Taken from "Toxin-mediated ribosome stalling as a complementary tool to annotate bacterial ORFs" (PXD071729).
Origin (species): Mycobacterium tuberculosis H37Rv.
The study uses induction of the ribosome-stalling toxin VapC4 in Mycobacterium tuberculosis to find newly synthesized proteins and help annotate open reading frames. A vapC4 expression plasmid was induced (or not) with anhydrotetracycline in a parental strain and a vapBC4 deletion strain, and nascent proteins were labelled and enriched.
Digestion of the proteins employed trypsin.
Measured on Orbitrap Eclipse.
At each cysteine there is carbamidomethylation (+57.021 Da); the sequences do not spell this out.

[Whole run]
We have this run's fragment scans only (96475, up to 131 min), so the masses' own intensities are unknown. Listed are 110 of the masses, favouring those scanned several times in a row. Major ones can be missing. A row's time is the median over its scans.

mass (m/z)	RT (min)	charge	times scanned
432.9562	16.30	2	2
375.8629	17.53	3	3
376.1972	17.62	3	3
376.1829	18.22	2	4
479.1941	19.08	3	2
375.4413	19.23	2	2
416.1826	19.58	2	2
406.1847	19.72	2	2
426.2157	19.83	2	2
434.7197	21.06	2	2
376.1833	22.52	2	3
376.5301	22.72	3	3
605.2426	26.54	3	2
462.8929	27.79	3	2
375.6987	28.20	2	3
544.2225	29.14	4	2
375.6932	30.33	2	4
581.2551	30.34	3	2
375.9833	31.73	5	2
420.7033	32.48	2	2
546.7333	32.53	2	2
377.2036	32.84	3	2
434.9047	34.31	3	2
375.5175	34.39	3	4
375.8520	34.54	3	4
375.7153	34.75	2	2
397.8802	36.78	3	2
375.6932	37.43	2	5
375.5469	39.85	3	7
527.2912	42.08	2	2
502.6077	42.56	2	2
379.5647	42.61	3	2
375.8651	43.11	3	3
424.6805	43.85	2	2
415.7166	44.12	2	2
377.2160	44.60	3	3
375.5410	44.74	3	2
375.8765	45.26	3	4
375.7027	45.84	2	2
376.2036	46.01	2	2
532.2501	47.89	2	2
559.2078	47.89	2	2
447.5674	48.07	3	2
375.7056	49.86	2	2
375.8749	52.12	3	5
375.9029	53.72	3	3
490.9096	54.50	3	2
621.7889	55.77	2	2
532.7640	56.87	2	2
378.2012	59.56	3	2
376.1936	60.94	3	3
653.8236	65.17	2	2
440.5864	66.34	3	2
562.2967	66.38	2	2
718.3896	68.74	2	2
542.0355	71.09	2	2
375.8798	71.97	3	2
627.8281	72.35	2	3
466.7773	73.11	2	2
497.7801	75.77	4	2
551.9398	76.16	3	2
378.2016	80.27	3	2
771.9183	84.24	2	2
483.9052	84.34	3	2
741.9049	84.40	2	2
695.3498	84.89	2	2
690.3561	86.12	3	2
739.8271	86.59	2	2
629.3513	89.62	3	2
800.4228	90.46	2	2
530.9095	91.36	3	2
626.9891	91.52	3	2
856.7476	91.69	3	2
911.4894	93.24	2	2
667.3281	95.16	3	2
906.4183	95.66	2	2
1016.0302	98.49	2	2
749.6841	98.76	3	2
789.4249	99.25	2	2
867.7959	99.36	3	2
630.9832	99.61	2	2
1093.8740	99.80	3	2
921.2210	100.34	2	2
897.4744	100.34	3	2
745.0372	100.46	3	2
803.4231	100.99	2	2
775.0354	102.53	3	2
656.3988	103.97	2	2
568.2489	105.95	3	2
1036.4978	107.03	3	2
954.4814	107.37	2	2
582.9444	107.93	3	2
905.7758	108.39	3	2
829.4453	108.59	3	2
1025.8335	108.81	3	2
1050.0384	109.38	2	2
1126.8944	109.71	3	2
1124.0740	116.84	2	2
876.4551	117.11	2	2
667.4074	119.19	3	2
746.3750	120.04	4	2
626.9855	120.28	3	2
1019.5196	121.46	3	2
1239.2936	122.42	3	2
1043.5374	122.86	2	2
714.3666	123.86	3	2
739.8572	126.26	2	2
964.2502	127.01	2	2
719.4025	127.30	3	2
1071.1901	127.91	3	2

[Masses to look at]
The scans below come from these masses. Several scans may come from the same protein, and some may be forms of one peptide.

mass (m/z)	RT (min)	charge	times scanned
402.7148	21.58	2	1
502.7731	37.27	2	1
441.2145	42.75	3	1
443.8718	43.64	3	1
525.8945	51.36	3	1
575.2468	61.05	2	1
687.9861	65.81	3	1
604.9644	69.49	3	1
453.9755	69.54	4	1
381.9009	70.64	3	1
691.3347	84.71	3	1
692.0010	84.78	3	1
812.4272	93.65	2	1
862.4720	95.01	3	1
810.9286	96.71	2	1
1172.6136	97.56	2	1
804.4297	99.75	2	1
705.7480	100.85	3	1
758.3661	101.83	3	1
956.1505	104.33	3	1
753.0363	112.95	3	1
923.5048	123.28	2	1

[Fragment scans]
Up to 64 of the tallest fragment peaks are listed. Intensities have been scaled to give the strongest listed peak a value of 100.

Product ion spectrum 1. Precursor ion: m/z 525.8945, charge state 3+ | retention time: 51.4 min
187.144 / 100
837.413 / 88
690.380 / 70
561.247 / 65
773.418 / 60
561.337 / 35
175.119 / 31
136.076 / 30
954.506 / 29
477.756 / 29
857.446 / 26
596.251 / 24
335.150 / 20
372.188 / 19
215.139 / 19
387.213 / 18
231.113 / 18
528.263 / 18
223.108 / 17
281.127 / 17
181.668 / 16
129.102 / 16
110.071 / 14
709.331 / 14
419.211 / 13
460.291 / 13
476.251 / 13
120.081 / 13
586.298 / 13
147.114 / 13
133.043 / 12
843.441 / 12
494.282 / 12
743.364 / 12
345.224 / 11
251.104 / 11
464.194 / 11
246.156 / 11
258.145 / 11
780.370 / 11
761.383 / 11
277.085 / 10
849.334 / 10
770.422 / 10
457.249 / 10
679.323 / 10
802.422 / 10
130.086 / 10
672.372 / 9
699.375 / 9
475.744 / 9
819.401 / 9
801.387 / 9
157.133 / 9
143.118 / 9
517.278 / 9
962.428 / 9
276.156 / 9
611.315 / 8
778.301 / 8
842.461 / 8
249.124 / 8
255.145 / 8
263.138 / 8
Candidate: EFEAHLAGCPECR
Certainty: 0.99
Runners-up: none
Source protein: Anti-sigma-L factor RslA (rslA, P9WJ67)
Ion assignments: H immonium (110.071); F immonium (120.081); C(cam) immonium (133.043); y1 (175.119); a2 (249.124); y4²⁺ (281.127); y2 (335.150); y3 (464.194); y4 (561.247); b5-H2O (596.251); b6-H2O (709.331); y6 (778.301); b7-H2O (780.370); y7 (849.334); y8 (962.428)
Probably mixed in: TLM[Oxidation]ETTLAR [z=2] - b2 (215.139); y2 (246.156); y4 (460.291); y5 (561.337); y6 (690.380); y7 (837.413)

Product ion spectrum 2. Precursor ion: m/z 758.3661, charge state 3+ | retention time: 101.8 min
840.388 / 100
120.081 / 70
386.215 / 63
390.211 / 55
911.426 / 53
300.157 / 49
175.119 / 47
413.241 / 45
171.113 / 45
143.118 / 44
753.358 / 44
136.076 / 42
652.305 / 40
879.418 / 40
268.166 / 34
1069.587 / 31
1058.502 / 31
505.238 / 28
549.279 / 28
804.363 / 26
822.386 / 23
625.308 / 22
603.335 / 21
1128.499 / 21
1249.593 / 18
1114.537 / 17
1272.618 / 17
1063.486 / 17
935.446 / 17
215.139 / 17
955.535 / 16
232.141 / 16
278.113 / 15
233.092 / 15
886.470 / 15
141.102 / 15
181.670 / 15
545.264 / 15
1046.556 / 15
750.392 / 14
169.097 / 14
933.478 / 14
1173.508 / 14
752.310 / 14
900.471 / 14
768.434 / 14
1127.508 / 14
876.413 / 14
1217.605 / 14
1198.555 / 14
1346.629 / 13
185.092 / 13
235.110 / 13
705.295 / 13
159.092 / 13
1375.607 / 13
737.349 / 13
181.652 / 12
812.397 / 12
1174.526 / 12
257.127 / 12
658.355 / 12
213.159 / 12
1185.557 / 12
Candidate: YNPAVIAQAFATM[Oxidation]GCLYPNR
Certainty: 0.99
Runners-up: none
Source protein: F420-dependent glucose-6-phosphate dehydrogenase (fgd1, P9WNE1)
Ion assignments: F immonium (120.081); Y immonium (136.076); y1 (175.119); internal-PAV (268.166); b2 (278.113); y3 (386.215); b5 (545.264); y4 (549.279); b6 (658.355); y6 (822.386); y7 (879.418); y9 (1127.508); y10 (1198.555)
Probably mixed in: AVEIVGQAMTTDFASTFDGSAR [z=3] - b2 (171.113); b3 (300.157); y4 (390.211); b4 (413.241); y5 (505.238); y6 (652.305); y7 (753.358); y8 (840.388); y9 (911.426); y13 (1375.607)

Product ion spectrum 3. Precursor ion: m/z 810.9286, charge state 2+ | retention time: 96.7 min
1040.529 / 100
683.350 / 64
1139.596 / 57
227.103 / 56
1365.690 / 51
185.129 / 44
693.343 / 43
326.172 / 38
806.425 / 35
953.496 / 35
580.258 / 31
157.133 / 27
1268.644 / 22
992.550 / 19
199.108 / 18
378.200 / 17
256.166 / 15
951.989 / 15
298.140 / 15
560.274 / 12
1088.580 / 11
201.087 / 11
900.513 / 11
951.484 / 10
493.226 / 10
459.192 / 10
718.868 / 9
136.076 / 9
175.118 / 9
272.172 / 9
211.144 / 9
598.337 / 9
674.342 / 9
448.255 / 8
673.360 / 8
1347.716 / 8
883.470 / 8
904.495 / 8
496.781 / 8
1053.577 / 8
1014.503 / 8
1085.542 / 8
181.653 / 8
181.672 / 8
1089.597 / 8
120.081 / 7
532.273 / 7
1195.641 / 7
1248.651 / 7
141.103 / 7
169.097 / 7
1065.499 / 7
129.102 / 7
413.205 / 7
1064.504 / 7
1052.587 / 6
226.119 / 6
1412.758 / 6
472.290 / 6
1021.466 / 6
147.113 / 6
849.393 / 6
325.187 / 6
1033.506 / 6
Candidate: LAAPEVSFILSDSGSK
Certainty: 0.99
Runners-up: none
Source protein: Long-chain-fatty-acid--CoA ligase FadD13 (fadD13, P9WQ37)
Ion assignments: F immonium (120.081); y1-H2O (129.102); internal-AP-CO (141.103); y1 (147.113); a2 (157.133); internal-AP (169.097); b2 (185.129); internal-PE-CO (199.108); internal-PE (227.103); b3 (256.166); internal-APE (298.140); internal-PEV (326.172); y4 (378.200); internal-PEVS (413.205); y5 (493.226); internal-PEVSF (560.274); y6 (580.258); internal-PEVSFI (673.360); y13-H2O²⁺ (674.342); y13²⁺ (683.350); y7 (693.343); y14²⁺ (718.868); y8 (806.425); y9 (953.496); y10 (1040.529); y11 (1139.596); y12 (1268.644); y13 (1365.690)
Probably mixed in: IAESAVMGSHVVALCGEVFPVTR [z=3] - y1 (175.118); y4 (472.290); y8 (904.495); y11 (1248.651); y12 (1347.716)

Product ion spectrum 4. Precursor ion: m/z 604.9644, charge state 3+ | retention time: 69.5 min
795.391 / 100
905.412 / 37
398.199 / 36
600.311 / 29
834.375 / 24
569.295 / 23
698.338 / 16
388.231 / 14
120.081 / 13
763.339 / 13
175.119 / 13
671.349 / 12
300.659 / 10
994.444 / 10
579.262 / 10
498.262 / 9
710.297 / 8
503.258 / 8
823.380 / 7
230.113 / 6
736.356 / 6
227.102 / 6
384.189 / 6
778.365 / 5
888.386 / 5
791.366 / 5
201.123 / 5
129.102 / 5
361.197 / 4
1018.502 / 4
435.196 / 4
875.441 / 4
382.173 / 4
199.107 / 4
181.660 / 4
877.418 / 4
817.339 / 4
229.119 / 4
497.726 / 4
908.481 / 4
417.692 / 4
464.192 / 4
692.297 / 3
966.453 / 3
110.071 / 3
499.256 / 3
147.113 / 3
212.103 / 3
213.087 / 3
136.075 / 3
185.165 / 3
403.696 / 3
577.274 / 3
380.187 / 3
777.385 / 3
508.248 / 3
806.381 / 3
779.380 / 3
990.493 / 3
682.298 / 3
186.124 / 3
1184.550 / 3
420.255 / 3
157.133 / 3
Candidate: NPDHLDAAAIPEAHWR
Certainty: 0.99
Runners-up: none
Source protein: Trk system potassium uptake protein TrkA (trkA, P9WFZ3)
Ion assignments: H immonium (110.071); y1 (175.119); internal-PE-CO (199.107); internal-LD-CO (201.123); b2 (212.103); internal-PD (213.087); internal-PE (227.102); internal-LD (229.119); y2 (361.197); b7²⁺ (382.173); y6²⁺ (398.199); b8²⁺ (417.692); internal-PEAH (435.196); b4 (464.192); y3 (498.262); y4 (569.295); b5 (577.274); b6 (692.297); y5 (698.338); b7 (763.339); y6-H2O (777.385); y6-NH3 (778.365); y6 (795.391); a8 (806.381); b8 (834.375); a9 (877.418); b9-NH3 (888.386); b9 (905.412); y7 (908.481); b10 (1018.502)

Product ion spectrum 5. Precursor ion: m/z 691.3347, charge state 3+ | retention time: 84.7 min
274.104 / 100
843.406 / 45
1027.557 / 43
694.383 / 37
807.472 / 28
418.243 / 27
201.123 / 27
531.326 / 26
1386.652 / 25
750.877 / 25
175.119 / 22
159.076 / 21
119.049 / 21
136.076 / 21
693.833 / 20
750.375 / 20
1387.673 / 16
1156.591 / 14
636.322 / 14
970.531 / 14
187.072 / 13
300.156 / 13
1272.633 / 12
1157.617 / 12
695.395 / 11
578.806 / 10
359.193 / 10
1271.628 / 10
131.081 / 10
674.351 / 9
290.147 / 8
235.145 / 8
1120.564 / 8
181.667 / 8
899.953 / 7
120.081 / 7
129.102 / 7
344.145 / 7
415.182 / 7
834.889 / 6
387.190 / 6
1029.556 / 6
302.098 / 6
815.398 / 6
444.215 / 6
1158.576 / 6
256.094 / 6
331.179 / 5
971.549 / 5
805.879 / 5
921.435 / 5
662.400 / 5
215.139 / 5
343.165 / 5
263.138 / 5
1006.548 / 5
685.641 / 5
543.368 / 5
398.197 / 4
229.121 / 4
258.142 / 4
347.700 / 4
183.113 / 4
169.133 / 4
Candidate: TGDIGEIDDEGYLYIKDR
Certainty: 0.99
Runners-up: none
Source protein: Long-chain-fatty-acid--CoA ligase FadD13 (fadD13, P9WQ37)
Ion assignments: a2 (131.081); Y immonium (136.076); b2 (159.076); y1 (175.119); internal-GE (187.072); internal-DI-CO (201.123); internal-DI (229.121); b3-H2O (256.094); b3 (274.104); y2 (290.147); internal-IGE (300.156); internal-DEG (302.098); internal-GDIG (343.165); internal-IDD (344.145); y5²⁺ (347.700); a4 (359.193); b4 (387.190); internal-DIGE (415.182); y3 (418.243); b5 (444.215); y4 (531.326); y9²⁺ (578.806); y10²⁺ (636.322); y11²⁺ (693.833); y5 (694.383); y12²⁺ (750.375); y12²⁺+i (750.877); y13-H2O²⁺ (805.879); y6 (807.472); y14-NH3²⁺ (834.889); y14²⁺ (843.406); y15²⁺ (899.953); y7 (970.531); y8 (1027.557); y9 (1156.591); y10 (1271.628); y10+i (1272.633); y11 (1386.652)

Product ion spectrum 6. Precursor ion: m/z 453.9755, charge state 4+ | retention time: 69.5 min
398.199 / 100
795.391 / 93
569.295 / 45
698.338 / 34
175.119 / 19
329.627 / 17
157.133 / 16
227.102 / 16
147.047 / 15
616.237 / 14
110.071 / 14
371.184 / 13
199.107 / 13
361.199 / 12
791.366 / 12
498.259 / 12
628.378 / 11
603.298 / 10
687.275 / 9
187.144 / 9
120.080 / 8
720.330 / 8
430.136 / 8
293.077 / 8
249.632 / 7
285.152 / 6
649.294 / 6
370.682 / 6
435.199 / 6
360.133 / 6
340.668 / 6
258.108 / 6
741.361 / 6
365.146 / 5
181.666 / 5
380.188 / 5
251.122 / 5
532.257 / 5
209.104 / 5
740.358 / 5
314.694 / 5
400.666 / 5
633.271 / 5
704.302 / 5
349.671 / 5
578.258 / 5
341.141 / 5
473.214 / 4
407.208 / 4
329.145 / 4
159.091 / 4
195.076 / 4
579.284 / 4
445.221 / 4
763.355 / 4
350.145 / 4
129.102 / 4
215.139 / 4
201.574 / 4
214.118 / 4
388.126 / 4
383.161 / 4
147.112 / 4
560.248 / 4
The same neutral mass as scan 4, at another charge and at about the same time. Recurring here: scan 4's y1, y2, y3, y4, y5, y6 and y6²⁺.
Candidate: NPDHLDAAAIPEAHWR
Certainty: 0.90
Runners-up: none
Source protein: Trk system potassium uptake protein TrkA (trkA, P9WFZ3)
Ion assignments: H immonium (110.071); W immonium (159.091); y1 (175.119); b2-NH3 (195.076); internal-PE-CO (199.107); internal-AH (209.104); internal-AAA (214.118); internal-PE (227.102); y3²⁺ (249.632); internal-DAA (258.108); y4²⁺ (285.152); internal-DAAA (329.145); y5-H2O²⁺ (340.668); y5²⁺ (349.671); internal-PDH (350.145); y2 (361.199); y6²⁺ (398.199); internal-PEAH (435.199); y3 (498.259); b5-NH3 (560.248); y4 (569.295); internal-PDHLD (578.258); internal-PDHLDA (649.294); y5 (698.338); y6 (795.391)

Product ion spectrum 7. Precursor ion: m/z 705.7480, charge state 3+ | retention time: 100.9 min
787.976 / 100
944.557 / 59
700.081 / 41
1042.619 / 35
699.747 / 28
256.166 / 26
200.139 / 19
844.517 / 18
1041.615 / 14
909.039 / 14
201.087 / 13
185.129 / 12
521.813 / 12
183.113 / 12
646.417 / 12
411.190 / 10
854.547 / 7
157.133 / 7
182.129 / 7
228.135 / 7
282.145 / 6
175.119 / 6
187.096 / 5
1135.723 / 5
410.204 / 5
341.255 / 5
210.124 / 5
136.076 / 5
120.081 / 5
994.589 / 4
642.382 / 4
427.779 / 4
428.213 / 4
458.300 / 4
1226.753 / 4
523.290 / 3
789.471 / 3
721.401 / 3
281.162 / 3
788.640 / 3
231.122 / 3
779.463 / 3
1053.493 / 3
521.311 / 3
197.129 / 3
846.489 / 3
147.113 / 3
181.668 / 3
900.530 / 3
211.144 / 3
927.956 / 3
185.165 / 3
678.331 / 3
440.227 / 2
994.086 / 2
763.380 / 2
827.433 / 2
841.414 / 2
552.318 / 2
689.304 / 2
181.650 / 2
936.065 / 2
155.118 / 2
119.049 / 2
Candidate: QVAEIPADRPALPAALTILR
Certainty: 0.90
Runners-up: none
Source protein: Uncharacterized HTH-type transcriptional regulator Rv2912c (Rv2912c, P9WMC7)
Ion assignments: internal-AL-CO (157.133); y1 (175.119); internal-AL (185.129); a2 (200.139); internal-AE (201.087); b2-H2O (210.124); internal-IP (211.144); b2 (228.135); internal-AAL (256.166); b3-H2O (281.162); b3-NH3 (282.145); b4-H2O (410.204); b4-NH3 (411.190); y8²⁺ (427.779); b4 (428.213); internal-PADR (440.227); internal-PALPAA (521.311); b5-H2O (523.290); y12²⁺ (646.417); prec-H2O³⁺ (699.747); prec-NH3³⁺ (700.081); y15-NH3²⁺ (779.463); y15²⁺ (787.976); y16²⁺ (844.517); y8 (854.547); y17-NH3²⁺ (900.530); y17²⁺ (909.039); y18²⁺ (944.557); y19²⁺ (994.086); y19²⁺+i (994.589); y11 (1135.723)

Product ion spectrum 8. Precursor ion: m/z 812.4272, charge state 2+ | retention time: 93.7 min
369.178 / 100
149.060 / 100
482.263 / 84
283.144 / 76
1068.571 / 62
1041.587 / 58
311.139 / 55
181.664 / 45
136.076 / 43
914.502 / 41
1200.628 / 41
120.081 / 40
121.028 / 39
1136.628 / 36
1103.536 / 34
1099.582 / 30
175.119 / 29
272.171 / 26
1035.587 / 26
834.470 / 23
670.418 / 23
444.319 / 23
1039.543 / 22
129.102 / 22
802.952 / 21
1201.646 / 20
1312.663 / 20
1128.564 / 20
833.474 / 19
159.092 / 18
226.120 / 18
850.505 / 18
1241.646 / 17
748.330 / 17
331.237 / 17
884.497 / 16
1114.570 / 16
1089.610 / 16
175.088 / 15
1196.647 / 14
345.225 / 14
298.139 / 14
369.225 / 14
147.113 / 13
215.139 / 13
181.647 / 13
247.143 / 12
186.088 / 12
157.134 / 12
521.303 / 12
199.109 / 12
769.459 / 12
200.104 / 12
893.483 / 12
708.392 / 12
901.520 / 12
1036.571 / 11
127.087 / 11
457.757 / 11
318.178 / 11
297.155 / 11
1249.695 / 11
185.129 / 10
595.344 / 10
Candidate: YFITGGAPM[Oxidation]PEALIK
Certainty: 0.99
Runners-up: none
Source protein: Long-chain-fatty-acid--CoA ligase FadD13 (fadD13, P9WQ37)
Ion assignments: F immonium (120.081); y1-H2O (129.102); Y immonium (136.076); y1 (147.113); internal-GGA (186.088); internal-GAP (226.120); a2 (283.144); internal-PEA (298.139); b2 (311.139); y4 (444.319); y8²⁺ (457.757); y6 (670.418); y8-CH4SO (850.505); y8 (914.502); y11-CH4SO (1035.587); y11 (1099.582); y12-CH4SO (1136.628); y12 (1200.628)

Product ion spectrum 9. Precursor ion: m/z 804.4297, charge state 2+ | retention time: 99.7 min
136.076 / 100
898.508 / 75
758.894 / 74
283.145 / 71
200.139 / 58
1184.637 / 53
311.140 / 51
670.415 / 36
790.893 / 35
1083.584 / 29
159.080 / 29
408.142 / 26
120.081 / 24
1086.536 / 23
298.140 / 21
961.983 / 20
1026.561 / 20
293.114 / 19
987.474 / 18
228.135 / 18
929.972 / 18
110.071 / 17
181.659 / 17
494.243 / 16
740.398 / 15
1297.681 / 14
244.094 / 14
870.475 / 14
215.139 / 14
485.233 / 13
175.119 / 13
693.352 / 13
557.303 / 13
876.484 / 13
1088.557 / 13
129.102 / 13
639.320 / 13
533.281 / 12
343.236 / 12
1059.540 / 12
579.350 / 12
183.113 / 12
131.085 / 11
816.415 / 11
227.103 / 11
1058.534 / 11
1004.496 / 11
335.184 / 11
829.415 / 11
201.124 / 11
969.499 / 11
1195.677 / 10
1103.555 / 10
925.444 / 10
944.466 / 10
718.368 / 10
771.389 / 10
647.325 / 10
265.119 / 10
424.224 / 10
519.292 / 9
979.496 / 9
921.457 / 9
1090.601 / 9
Against scan 8, the neutral mass is about 15.99 Da lighter. Recurring here: that scan's b2 and y6. Moved by the same mass: scan 8's y8 to 898.508, y11 to 1083.584, y12 to 1184.637.
Candidate: YFITGGAPMPEALIK
Certainty: 0.99
Runners-up: none
Source protein: Long-chain-fatty-acid--CoA ligase FadD13 (fadD13, P9WQ37)
Ion assignments: F immonium (120.081); y1-H2O (129.102); Y immonium (136.076); a2 (283.145); internal-PEA (298.140); b2 (311.140); b3 (424.224); b6 (639.320); y6 (670.415); y8 (898.508); y10 (1026.561); y11 (1083.584); y12 (1184.637)

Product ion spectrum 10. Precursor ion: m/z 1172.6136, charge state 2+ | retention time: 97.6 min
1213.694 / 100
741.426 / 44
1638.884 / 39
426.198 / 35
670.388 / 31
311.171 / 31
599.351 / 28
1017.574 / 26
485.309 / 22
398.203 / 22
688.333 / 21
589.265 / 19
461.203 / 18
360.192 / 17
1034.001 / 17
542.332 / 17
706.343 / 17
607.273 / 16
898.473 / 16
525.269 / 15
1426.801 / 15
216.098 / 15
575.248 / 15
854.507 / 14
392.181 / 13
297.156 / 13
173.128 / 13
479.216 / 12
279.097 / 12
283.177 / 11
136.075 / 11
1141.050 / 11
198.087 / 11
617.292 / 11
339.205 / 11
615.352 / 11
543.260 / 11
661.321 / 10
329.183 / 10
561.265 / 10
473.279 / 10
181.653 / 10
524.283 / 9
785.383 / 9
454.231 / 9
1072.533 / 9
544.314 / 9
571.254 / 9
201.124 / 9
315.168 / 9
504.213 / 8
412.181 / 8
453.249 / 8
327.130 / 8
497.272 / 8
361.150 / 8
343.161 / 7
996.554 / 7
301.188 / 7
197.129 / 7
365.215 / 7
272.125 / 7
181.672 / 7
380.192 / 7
Candidate: GASIYDVPDGGVPVYIAAGGPAVAK
Certainty: 0.99
Runners-up: none
Source protein: F420-dependent glucose-6-phosphate dehydrogenase (fgd1, P9WNE1)
Ion assignments: Y immonium (136.075); internal-VP (197.129); b3-H2O (198.087); y2-NH3 (201.124); b3 (216.098); internal-YD (279.097); a4 (301.188); b4-H2O (311.171); internal-PDGG (327.130); b4 (329.183); internal-PAVA (339.205); internal-PVY (360.192); internal-IYD (392.181); internal-PDGGV (426.198); internal-PVYI (473.279); internal-SIYD (479.216); y5 (485.309); y6 (542.332); internal-PVYIA (544.314); b6-H2O (589.265); y7 (599.351); b6 (607.273); internal-PVYIAA (615.352); y8 (670.388); b7-H2O (688.333); b7 (706.343); y9 (741.426); b8-H2O (785.383); y10 (854.507); y11 (1017.574); y13 (1213.694); y16 (1426.801); y18 (1638.884)

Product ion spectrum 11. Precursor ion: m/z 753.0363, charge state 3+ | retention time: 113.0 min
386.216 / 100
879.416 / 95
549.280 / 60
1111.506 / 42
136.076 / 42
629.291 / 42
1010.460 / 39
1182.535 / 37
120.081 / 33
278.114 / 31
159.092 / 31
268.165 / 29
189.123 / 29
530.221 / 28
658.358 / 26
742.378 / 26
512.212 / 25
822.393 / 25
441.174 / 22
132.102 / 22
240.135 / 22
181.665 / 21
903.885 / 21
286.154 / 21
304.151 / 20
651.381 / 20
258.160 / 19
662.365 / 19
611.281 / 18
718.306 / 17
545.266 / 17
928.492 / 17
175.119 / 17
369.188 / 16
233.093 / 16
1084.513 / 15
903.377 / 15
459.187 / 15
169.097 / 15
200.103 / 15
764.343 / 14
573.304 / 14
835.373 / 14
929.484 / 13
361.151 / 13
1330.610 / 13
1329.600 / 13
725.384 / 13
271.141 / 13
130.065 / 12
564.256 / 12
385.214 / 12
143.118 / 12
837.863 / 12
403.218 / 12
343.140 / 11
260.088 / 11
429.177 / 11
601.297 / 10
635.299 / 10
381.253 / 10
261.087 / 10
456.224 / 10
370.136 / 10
Relative to scan 2, this peptide measures about 15.99 Da lighter. Recurring here: scan 2's b2, b6, y1, y3, y4, y6 and y7. Moved by the same mass: that scan's y9 to 1111.506.
Candidate: YNPAVIAQAFATMGCLYPNR
Certainty: 0.99
Runners-up: none
Source protein: F420-dependent glucose-6-phosphate dehydrogenase (fgd1, P9WNE1)
Ion assignments: F immonium (120.081); Y immonium (136.076); internal-PA (169.097); y1 (175.119); internal-AQ (200.103); b2-NH3 (261.087); internal-PAV (268.165); internal-AQA (271.141); b2 (278.114); y3-NH3 (369.188); internal-PAVI (381.253); y3 (386.216); b4-NH3 (429.177); y4 (549.280); b6 (658.358); y5 (662.365); y6 (822.393); y7 (879.416); b9 (928.492); y8 (1010.460); y9 (1111.506); y10 (1182.535); y11 (1329.600); y11+i (1330.610)
Probably mixed in: SGDAGAAVLSSWVDGL [z=2] - y1 (132.102); y2 (189.123); b3 (260.088); y3 (304.151); y4 (403.218); b6 (459.187); b7 (530.221); b8 (629.291); b9 (742.378)

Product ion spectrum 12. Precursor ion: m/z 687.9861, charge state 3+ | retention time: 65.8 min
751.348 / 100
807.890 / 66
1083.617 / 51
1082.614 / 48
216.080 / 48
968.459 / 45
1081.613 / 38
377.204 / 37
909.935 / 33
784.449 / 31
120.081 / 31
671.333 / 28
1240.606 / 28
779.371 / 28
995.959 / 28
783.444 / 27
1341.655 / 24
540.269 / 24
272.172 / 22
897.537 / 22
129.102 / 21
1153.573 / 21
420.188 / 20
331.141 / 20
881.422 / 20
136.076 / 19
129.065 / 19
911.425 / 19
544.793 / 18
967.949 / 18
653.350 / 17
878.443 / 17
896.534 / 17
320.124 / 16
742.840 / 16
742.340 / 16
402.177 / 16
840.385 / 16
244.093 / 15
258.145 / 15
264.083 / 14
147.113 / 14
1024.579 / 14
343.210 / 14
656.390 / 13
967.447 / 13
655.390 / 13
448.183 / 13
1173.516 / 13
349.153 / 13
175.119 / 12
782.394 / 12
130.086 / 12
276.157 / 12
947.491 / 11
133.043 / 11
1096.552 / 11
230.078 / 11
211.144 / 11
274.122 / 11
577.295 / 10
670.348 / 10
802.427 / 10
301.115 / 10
Candidate: AGDGFICTSGKGEELYTEK
Certainty: 0.99
Runners-up: none
Source protein: F420-dependent glucose-6-phosphate dehydrogenase (fgd1, P9WNE1)
Ion assignments: F immonium (120.081); b2 (129.065); y1-H2O (129.102); y1-NH3 (130.086); C(cam) immonium (133.043); Y immonium (136.076); y1 (147.113); internal-GDG (230.078); b3 (244.093); y2-H2O (258.145); internal-IC (274.122); y2 (276.157); b4 (301.115); internal-DGF (320.124); y3 (377.204); a5 (420.188); b5 (448.183); y4 (540.269); y10²⁺ (577.295); y5 (653.350); y12²⁺ (671.333); y13-H2O²⁺ (742.340); y13-NH3²⁺ (742.840); y13²⁺ (751.348); y6 (782.394); y14²⁺ (807.890); y15²⁺ (881.422); y16²⁺ (909.935); y17²⁺ (967.447); y17²⁺+i (967.949); y8 (968.459); y18²⁺ (995.959); y9 (1096.552); y10 (1153.573); y11 (1240.606); y12 (1341.655)
Probably mixed in: CMGGAIQAQLAPR [z=2] - y1 (175.119); y2 (272.172); y3 (343.210); y6 (655.390); y7 (783.444); y8 (896.534); y11 (1081.613)

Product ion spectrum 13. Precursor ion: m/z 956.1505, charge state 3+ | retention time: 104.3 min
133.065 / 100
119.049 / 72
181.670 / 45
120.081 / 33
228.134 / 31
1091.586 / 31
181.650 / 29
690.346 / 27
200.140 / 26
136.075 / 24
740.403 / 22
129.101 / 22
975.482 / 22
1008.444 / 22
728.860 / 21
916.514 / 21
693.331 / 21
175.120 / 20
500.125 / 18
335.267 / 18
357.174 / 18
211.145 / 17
Candidate: NIEVVQGYALTESCGGGTLLLSEDALR picked at isotope +1
Certainty: 0.60
Runners-up: none
Source protein: Long-chain-fatty-acid--CoA ligase FadD13 (fadD13, P9WQ37), if the peptide is right
Ion assignments: Y immonium (136.075); y1 (175.120); a2 (200.140); b2 (228.134); b3 (357.174); y6 (690.346); b7 (740.403); y8 (916.514)

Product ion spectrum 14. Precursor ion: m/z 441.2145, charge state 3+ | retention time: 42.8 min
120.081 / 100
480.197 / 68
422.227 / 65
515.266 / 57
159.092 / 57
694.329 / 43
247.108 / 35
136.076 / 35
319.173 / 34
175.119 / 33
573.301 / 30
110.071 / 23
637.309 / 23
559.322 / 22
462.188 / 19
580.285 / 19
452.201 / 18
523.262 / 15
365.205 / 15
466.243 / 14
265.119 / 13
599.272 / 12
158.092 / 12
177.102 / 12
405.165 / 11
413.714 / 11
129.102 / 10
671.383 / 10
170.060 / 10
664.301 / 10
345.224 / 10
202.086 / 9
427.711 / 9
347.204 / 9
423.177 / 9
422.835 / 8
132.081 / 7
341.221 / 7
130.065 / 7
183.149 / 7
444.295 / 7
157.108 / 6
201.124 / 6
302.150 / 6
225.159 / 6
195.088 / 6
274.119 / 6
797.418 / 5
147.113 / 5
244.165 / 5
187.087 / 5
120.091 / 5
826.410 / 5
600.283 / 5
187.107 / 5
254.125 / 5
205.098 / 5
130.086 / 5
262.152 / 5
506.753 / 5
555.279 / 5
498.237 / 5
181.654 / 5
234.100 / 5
Candidate: EYWNRPEATR
Certainty: 0.99
Runners-up: none
Source protein: Long-chain-fatty-acid--CoA ligase FadD13 (fadD13, P9WQ37)
Ion assignments: Y immonium (136.076); y1-H2O (157.108); y1-NH3 (158.092); W immonium (159.092); y1 (175.119); a2 (265.119); y3 (347.204); y6²⁺ (365.205); y7-NH3²⁺ (413.714); y7²⁺ (422.227); y8-NH3²⁺ (506.753); y8²⁺ (515.266); y5 (573.301)
Probably mixed in: HGGGGGGFGGGGFGSR [z=3] - b2 (195.088); y2 (262.152); y3 (319.173); b6 (423.177); y4 (466.243); b7 (480.197); y5 (523.262); y6 (580.285); y7 (637.309); y8 (694.329)

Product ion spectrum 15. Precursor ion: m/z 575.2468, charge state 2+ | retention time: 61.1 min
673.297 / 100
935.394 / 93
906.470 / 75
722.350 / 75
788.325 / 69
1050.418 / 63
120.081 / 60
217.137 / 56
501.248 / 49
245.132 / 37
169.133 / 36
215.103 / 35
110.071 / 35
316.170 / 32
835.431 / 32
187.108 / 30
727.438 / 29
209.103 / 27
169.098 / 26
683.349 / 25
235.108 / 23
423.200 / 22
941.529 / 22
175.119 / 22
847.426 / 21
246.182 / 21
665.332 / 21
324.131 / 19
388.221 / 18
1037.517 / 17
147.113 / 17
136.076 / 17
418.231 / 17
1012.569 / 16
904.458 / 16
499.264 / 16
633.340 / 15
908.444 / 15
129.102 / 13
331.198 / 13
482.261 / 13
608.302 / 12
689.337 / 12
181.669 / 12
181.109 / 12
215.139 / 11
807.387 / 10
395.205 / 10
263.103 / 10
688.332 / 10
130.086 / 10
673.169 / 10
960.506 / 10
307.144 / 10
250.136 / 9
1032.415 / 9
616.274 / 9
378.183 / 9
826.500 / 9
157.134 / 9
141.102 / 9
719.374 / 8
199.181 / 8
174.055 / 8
Candidate: VDFDGDYYR
Certainty: 0.99
Runners-up: none
Source protein: F420-dependent glucose-6-phosphate dehydrogenase (fgd1, P9WNE1)
Ion assignments: F immonium (120.081); Y immonium (136.076); y1 (175.119); a2 (187.108); b2 (215.103); y3 (501.248); y4 (616.274); y5 (673.297); y6 (788.325); y7 (935.394); y8-H2O (1032.415); y8 (1050.418)
Probably mixed in: HADVPIVGDVK [z=2] - y1 (147.113); b2 (209.103); y2 (246.182); b3 (324.131); y4 (418.231); b4 (423.200); b6 (633.340); y7 (727.438); y8 (826.500); b9 (904.458); y9 (941.529); y10 (1012.569)

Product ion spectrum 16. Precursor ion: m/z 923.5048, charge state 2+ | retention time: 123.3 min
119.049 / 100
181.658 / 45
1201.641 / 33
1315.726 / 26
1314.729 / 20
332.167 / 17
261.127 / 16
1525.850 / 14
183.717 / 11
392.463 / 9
Candidate: M[Oxidation]LASLIEEAVTIGDLVR
Certainty: 0.90
Runners-up: none
Source protein: Trk system potassium uptake protein TrkA (trkA, P9WFZ3)
Ion assignments: b2 (261.127); b3 (332.167); y11 (1201.641); y12 (1314.729); y12+i (1315.726)

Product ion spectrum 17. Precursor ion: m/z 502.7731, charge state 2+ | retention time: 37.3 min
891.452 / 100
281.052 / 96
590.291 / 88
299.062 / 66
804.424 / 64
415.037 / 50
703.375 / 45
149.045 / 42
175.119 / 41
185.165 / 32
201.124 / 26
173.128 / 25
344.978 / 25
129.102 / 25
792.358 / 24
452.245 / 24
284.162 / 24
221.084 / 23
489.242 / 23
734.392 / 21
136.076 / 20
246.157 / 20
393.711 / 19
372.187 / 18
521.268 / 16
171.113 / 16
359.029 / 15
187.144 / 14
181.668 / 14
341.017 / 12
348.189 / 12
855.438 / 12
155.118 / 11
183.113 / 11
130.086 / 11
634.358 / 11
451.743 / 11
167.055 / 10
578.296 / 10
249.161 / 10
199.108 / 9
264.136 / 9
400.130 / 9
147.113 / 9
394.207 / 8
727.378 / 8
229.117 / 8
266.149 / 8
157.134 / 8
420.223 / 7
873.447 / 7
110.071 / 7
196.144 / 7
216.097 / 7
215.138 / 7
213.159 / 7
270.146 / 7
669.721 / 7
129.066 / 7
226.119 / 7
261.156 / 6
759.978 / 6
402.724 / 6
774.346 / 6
Candidate: ISTLTNEAR
Certainty: 0.99
Runners-up: none
Source protein: CRISPR-associated endoribonuclease Cas6 (cas6, P9WPJ1)
Ion assignments: a2 (173.128); y1 (175.119); b2-H2O (183.113); b2 (201.124); y2 (246.157); b3-H2O (284.162); y7-H2O²⁺ (393.711); y4 (489.242); y5 (590.291); y6 (703.375); y7 (804.424); y8-H2O (873.447); y8 (891.452)

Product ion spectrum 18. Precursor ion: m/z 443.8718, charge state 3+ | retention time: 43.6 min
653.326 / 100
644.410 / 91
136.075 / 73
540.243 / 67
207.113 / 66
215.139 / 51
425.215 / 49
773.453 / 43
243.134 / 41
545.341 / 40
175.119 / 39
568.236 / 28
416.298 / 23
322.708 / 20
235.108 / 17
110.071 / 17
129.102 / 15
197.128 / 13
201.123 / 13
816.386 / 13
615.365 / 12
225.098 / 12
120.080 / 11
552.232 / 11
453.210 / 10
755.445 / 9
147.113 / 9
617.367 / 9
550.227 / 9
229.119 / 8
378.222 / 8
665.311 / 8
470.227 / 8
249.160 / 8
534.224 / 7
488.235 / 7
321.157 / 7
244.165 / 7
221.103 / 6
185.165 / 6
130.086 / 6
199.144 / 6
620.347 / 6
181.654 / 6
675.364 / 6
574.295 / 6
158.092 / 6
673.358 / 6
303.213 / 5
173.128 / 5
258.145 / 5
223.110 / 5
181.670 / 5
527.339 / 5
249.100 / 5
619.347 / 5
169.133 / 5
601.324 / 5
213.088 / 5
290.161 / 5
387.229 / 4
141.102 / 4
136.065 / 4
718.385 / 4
Candidate: HSIDDPIEM[Oxidation]EK
Certainty: 0.90
Runners-up: none
Source protein: F420-dependent glucose-6-phosphate dehydrogenase (fgd1, P9WNE1)
Ion assignments: H immonium (110.071); y1-H2O (129.102); y1-NH3 (130.086); y1 (147.113); b2 (225.098); y2-H2O (258.145); b4 (453.210); y4-CH4SO (488.235); y4-H2O (534.224); b5-H2O (550.227); y4 (552.232); b5 (568.236); y5 (665.311)
Probably mixed in: AYIDSYR [z=2] - y1 (175.119); b2 (235.108); y3 (425.215); y4 (540.243); y5 (653.326); y6 (816.386)

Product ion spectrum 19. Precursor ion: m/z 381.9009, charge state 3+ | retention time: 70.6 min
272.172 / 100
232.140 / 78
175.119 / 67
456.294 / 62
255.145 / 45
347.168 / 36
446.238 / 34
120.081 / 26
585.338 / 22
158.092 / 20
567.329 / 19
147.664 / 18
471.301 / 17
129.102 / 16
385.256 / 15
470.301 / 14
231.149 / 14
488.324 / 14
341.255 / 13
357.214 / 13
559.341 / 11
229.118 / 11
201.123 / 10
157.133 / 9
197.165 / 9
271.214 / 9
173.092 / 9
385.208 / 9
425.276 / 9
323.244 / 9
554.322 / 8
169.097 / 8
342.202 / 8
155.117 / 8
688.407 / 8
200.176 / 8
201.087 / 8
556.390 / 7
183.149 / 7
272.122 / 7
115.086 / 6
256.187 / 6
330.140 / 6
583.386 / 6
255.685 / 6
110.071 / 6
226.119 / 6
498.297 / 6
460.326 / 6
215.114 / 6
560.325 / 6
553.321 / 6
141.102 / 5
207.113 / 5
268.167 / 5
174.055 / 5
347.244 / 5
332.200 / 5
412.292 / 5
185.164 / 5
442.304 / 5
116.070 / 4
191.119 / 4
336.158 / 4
Candidate: KVIFAEAIPR
Certainty: 0.99
Runners-up: none
Source protein: Long-chain-fatty-acid--CoA ligase FadD13 (fadD13, P9WQ37)
Ion assignments: F immonium (120.081); y1-NH3 (158.092); internal-AE-CO (173.092); y1 (175.119); a2 (200.176); internal-AE (201.087); y2-NH3 (255.145); y2 (272.172); b3-H2O (323.244); internal-IFA (332.200); b3 (341.255); internal-AEAI (385.208); y3 (385.256); y4 (456.294); a4 (460.326); b4-NH3 (471.301); b4 (488.324); y5-H2O (567.329); y5 (585.338); b6 (688.407)
Probably mixed in: IKDLLIVDGR [z=3] - y2 (232.140); y3 (347.168); b3 (357.214); y4 (446.238); b4 (470.301); b5 (583.386)

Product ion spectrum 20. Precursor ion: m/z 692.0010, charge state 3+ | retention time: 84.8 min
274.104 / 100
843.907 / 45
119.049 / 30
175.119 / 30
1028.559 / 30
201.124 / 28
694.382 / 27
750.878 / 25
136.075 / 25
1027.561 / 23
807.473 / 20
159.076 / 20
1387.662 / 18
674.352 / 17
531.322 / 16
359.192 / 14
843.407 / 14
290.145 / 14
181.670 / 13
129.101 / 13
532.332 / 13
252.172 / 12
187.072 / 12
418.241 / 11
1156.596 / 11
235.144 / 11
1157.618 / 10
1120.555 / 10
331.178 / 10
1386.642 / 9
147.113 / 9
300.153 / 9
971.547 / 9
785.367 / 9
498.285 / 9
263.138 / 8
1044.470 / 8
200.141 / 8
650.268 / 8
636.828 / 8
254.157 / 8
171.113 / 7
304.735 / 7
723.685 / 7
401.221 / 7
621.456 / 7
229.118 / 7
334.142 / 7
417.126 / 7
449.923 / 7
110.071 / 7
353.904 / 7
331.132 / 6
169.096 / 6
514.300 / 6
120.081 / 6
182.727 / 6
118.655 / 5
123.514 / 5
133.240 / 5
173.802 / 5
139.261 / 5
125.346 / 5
Candidate: TGDIGEIDDEGYLYIKDR picked at isotope +2
Certainty: 0.99
Runners-up: none
Source protein: Long-chain-fatty-acid--CoA ligase FadD13 (fadD13, P9WQ37)
Ion assignments: Y immonium (136.075); b2 (159.076); y1 (175.119); b3 (274.104); y2 (290.145); internal-IGE (300.153); y3-NH3 (401.221); internal-DDEG (417.126); y3 (418.241); y4-NH3 (514.300); y4 (531.322); y5 (694.382); y6 (807.473); y14²⁺ (843.407); y14²⁺+i (843.907); y8 (1027.561); y8+i (1028.559); y9 (1156.596); y11 (1386.642)

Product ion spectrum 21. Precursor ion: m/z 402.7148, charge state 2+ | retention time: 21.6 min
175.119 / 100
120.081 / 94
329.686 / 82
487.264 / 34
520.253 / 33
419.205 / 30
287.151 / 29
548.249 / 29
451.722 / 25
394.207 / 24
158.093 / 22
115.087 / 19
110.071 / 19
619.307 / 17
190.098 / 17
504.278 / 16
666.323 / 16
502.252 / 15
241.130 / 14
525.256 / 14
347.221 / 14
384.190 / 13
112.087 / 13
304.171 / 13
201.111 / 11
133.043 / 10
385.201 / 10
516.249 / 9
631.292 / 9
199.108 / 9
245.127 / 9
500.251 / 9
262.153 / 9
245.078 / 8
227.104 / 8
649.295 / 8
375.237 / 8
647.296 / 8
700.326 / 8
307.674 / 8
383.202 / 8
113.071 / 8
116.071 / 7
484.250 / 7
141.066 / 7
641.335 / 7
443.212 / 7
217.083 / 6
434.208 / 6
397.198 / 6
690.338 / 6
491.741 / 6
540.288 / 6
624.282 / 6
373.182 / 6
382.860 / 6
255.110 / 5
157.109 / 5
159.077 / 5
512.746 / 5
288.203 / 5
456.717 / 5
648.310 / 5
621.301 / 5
Candidate: IADLESR picked at isotope +1
Certainty: 0.75
Runners-up: none
Source protein: Large ribosomal subunit protein uL10 (rplJ, P9WHE7), if the peptide is right
Ion assignments: R-NH3 immonium (112.087); y1-H2O (157.109); y1-NH3 (158.093); y1 (175.119); y2-NH3 (245.127); y2 (262.153); y3-H2O (373.182); y4 (504.278); y5 (619.307); y6 (690.338)

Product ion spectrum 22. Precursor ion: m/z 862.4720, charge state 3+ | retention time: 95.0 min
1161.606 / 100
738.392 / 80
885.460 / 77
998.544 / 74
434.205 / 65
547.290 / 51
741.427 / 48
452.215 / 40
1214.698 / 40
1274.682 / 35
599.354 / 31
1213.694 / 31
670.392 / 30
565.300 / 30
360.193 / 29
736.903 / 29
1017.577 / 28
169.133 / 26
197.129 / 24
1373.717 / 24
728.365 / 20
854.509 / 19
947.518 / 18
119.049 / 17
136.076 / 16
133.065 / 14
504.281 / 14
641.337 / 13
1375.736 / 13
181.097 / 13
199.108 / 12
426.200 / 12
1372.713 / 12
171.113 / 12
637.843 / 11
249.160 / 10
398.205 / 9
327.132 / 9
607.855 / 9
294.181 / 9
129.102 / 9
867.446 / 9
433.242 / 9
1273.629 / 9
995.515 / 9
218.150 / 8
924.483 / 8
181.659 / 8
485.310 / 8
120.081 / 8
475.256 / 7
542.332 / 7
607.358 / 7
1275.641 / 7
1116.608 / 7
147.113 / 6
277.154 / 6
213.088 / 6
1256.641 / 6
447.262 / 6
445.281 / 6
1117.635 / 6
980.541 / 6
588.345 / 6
Relative to scan 10, the neutral mass is about 241.18 Da heavier. Shared peaks include that scan's y5, y6, y7, y8, y9, y10, y11 and y13. Moved by the same mass: scan 10's b7 to 947.518 (b9 here).
Candidate: LKGASIYDVPDGGVPVYIAAGGPAVAK
Certainty: 0.90
Runners-up: none
Source protein: F420-dependent glucose-6-phosphate dehydrogenase (fgd1, P9WNE1)
Ion assignments: y1-H2O (129.102); Y immonium (136.076); y1 (147.113); y2 (218.150); internal-PDGG (327.132); internal-PVY (360.193); internal-PDGGV (426.200); internal-VYIA (447.262); y5 (485.310); y6 (542.332); y7 (599.354); y13²⁺ (607.358); y13²⁺+i (607.855); y8 (670.392); y9 (741.427); y10 (854.509); b9 (947.518); y11 (1017.577); y13 (1213.694); y13+i (1214.698); b13 (1273.629); b14 (1372.713)

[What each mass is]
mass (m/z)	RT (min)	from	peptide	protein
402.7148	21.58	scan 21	IADLESR picked at isotope +1 (uncertain)	rplJ, if the peptide is right
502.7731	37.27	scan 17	ISTLTNEAR	cas6
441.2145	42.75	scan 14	EYWNRPEATR	fadD13
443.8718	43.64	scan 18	HSIDDPIEM[Oxidation]EK	fgd1
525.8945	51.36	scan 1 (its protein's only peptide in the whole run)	EFEAHLAGCPECR	rslA (rests on one peptide)
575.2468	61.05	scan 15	VDFDGDYYR	fgd1
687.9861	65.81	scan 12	AGDGFICTSGKGEELYTEK	fgd1
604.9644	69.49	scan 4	NPDHLDAAAIPEAHWR	trkA
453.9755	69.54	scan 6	NPDHLDAAAIPEAHWR	trkA
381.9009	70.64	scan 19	KVIFAEAIPR	fadD13
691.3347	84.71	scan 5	TGDIGEIDDEGYLYIKDR	fadD13
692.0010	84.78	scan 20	TGDIGEIDDEGYLYIKDR picked at isotope +2	fadD13
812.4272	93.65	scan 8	YFITGGAPM[Oxidation]PEALIK	fadD13
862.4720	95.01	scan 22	LKGASIYDVPDGGVPVYIAAGGPAVAK	fgd1
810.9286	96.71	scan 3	LAAPEVSFILSDSGSK	fadD13
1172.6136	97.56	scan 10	GASIYDVPDGGVPVYIAAGGPAVAK	fgd1
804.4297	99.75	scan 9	YFITGGAPMPEALIK	fadD13
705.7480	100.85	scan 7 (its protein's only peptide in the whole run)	QVAEIPADRPALPAALTILR	Rv2912c (rests on one peptide)
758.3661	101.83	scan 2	YNPAVIAQAFATM[Oxidation]GCLYPNR	fgd1
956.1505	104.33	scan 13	NIEVVQGYALTESCGGGTLLLSEDALR picked at isotope +1 (uncertain)	fadD13, if the peptide is right
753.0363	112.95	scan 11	YNPAVIAQAFATMGCLYPNR	fgd1
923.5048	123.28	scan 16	M[Oxidation]LASLIEEAVTIGDLVR	trkA

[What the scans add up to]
- Scans 2, 10, 11, 12, 15, 18 and 22: 6 peptides of F420-dependent glucose-6-phosphate dehydrogenase (fgd1, P9WNE1). These scans cover residues 81-100, 148-183, 188-206 and 260-270 of its 336 residues.
- Scans 3, 5, 8, 9, 14, 19 and 20: 5 peptides of Long-chain-fatty-acid--CoA ligase FadD13 (fadD13, P9WQ37). These scans cover residues 88-103, 274-288, 361-370, 380-397 and 473-482 of its 503 residues. Scan 13 may belong here too.
- Scans 4, 6 and 16: 2 peptides of Trk system potassium uptake protein TrkA (trkA, P9WFZ3). These scans cover residues 32-47 and 122-138 of its 220 residues.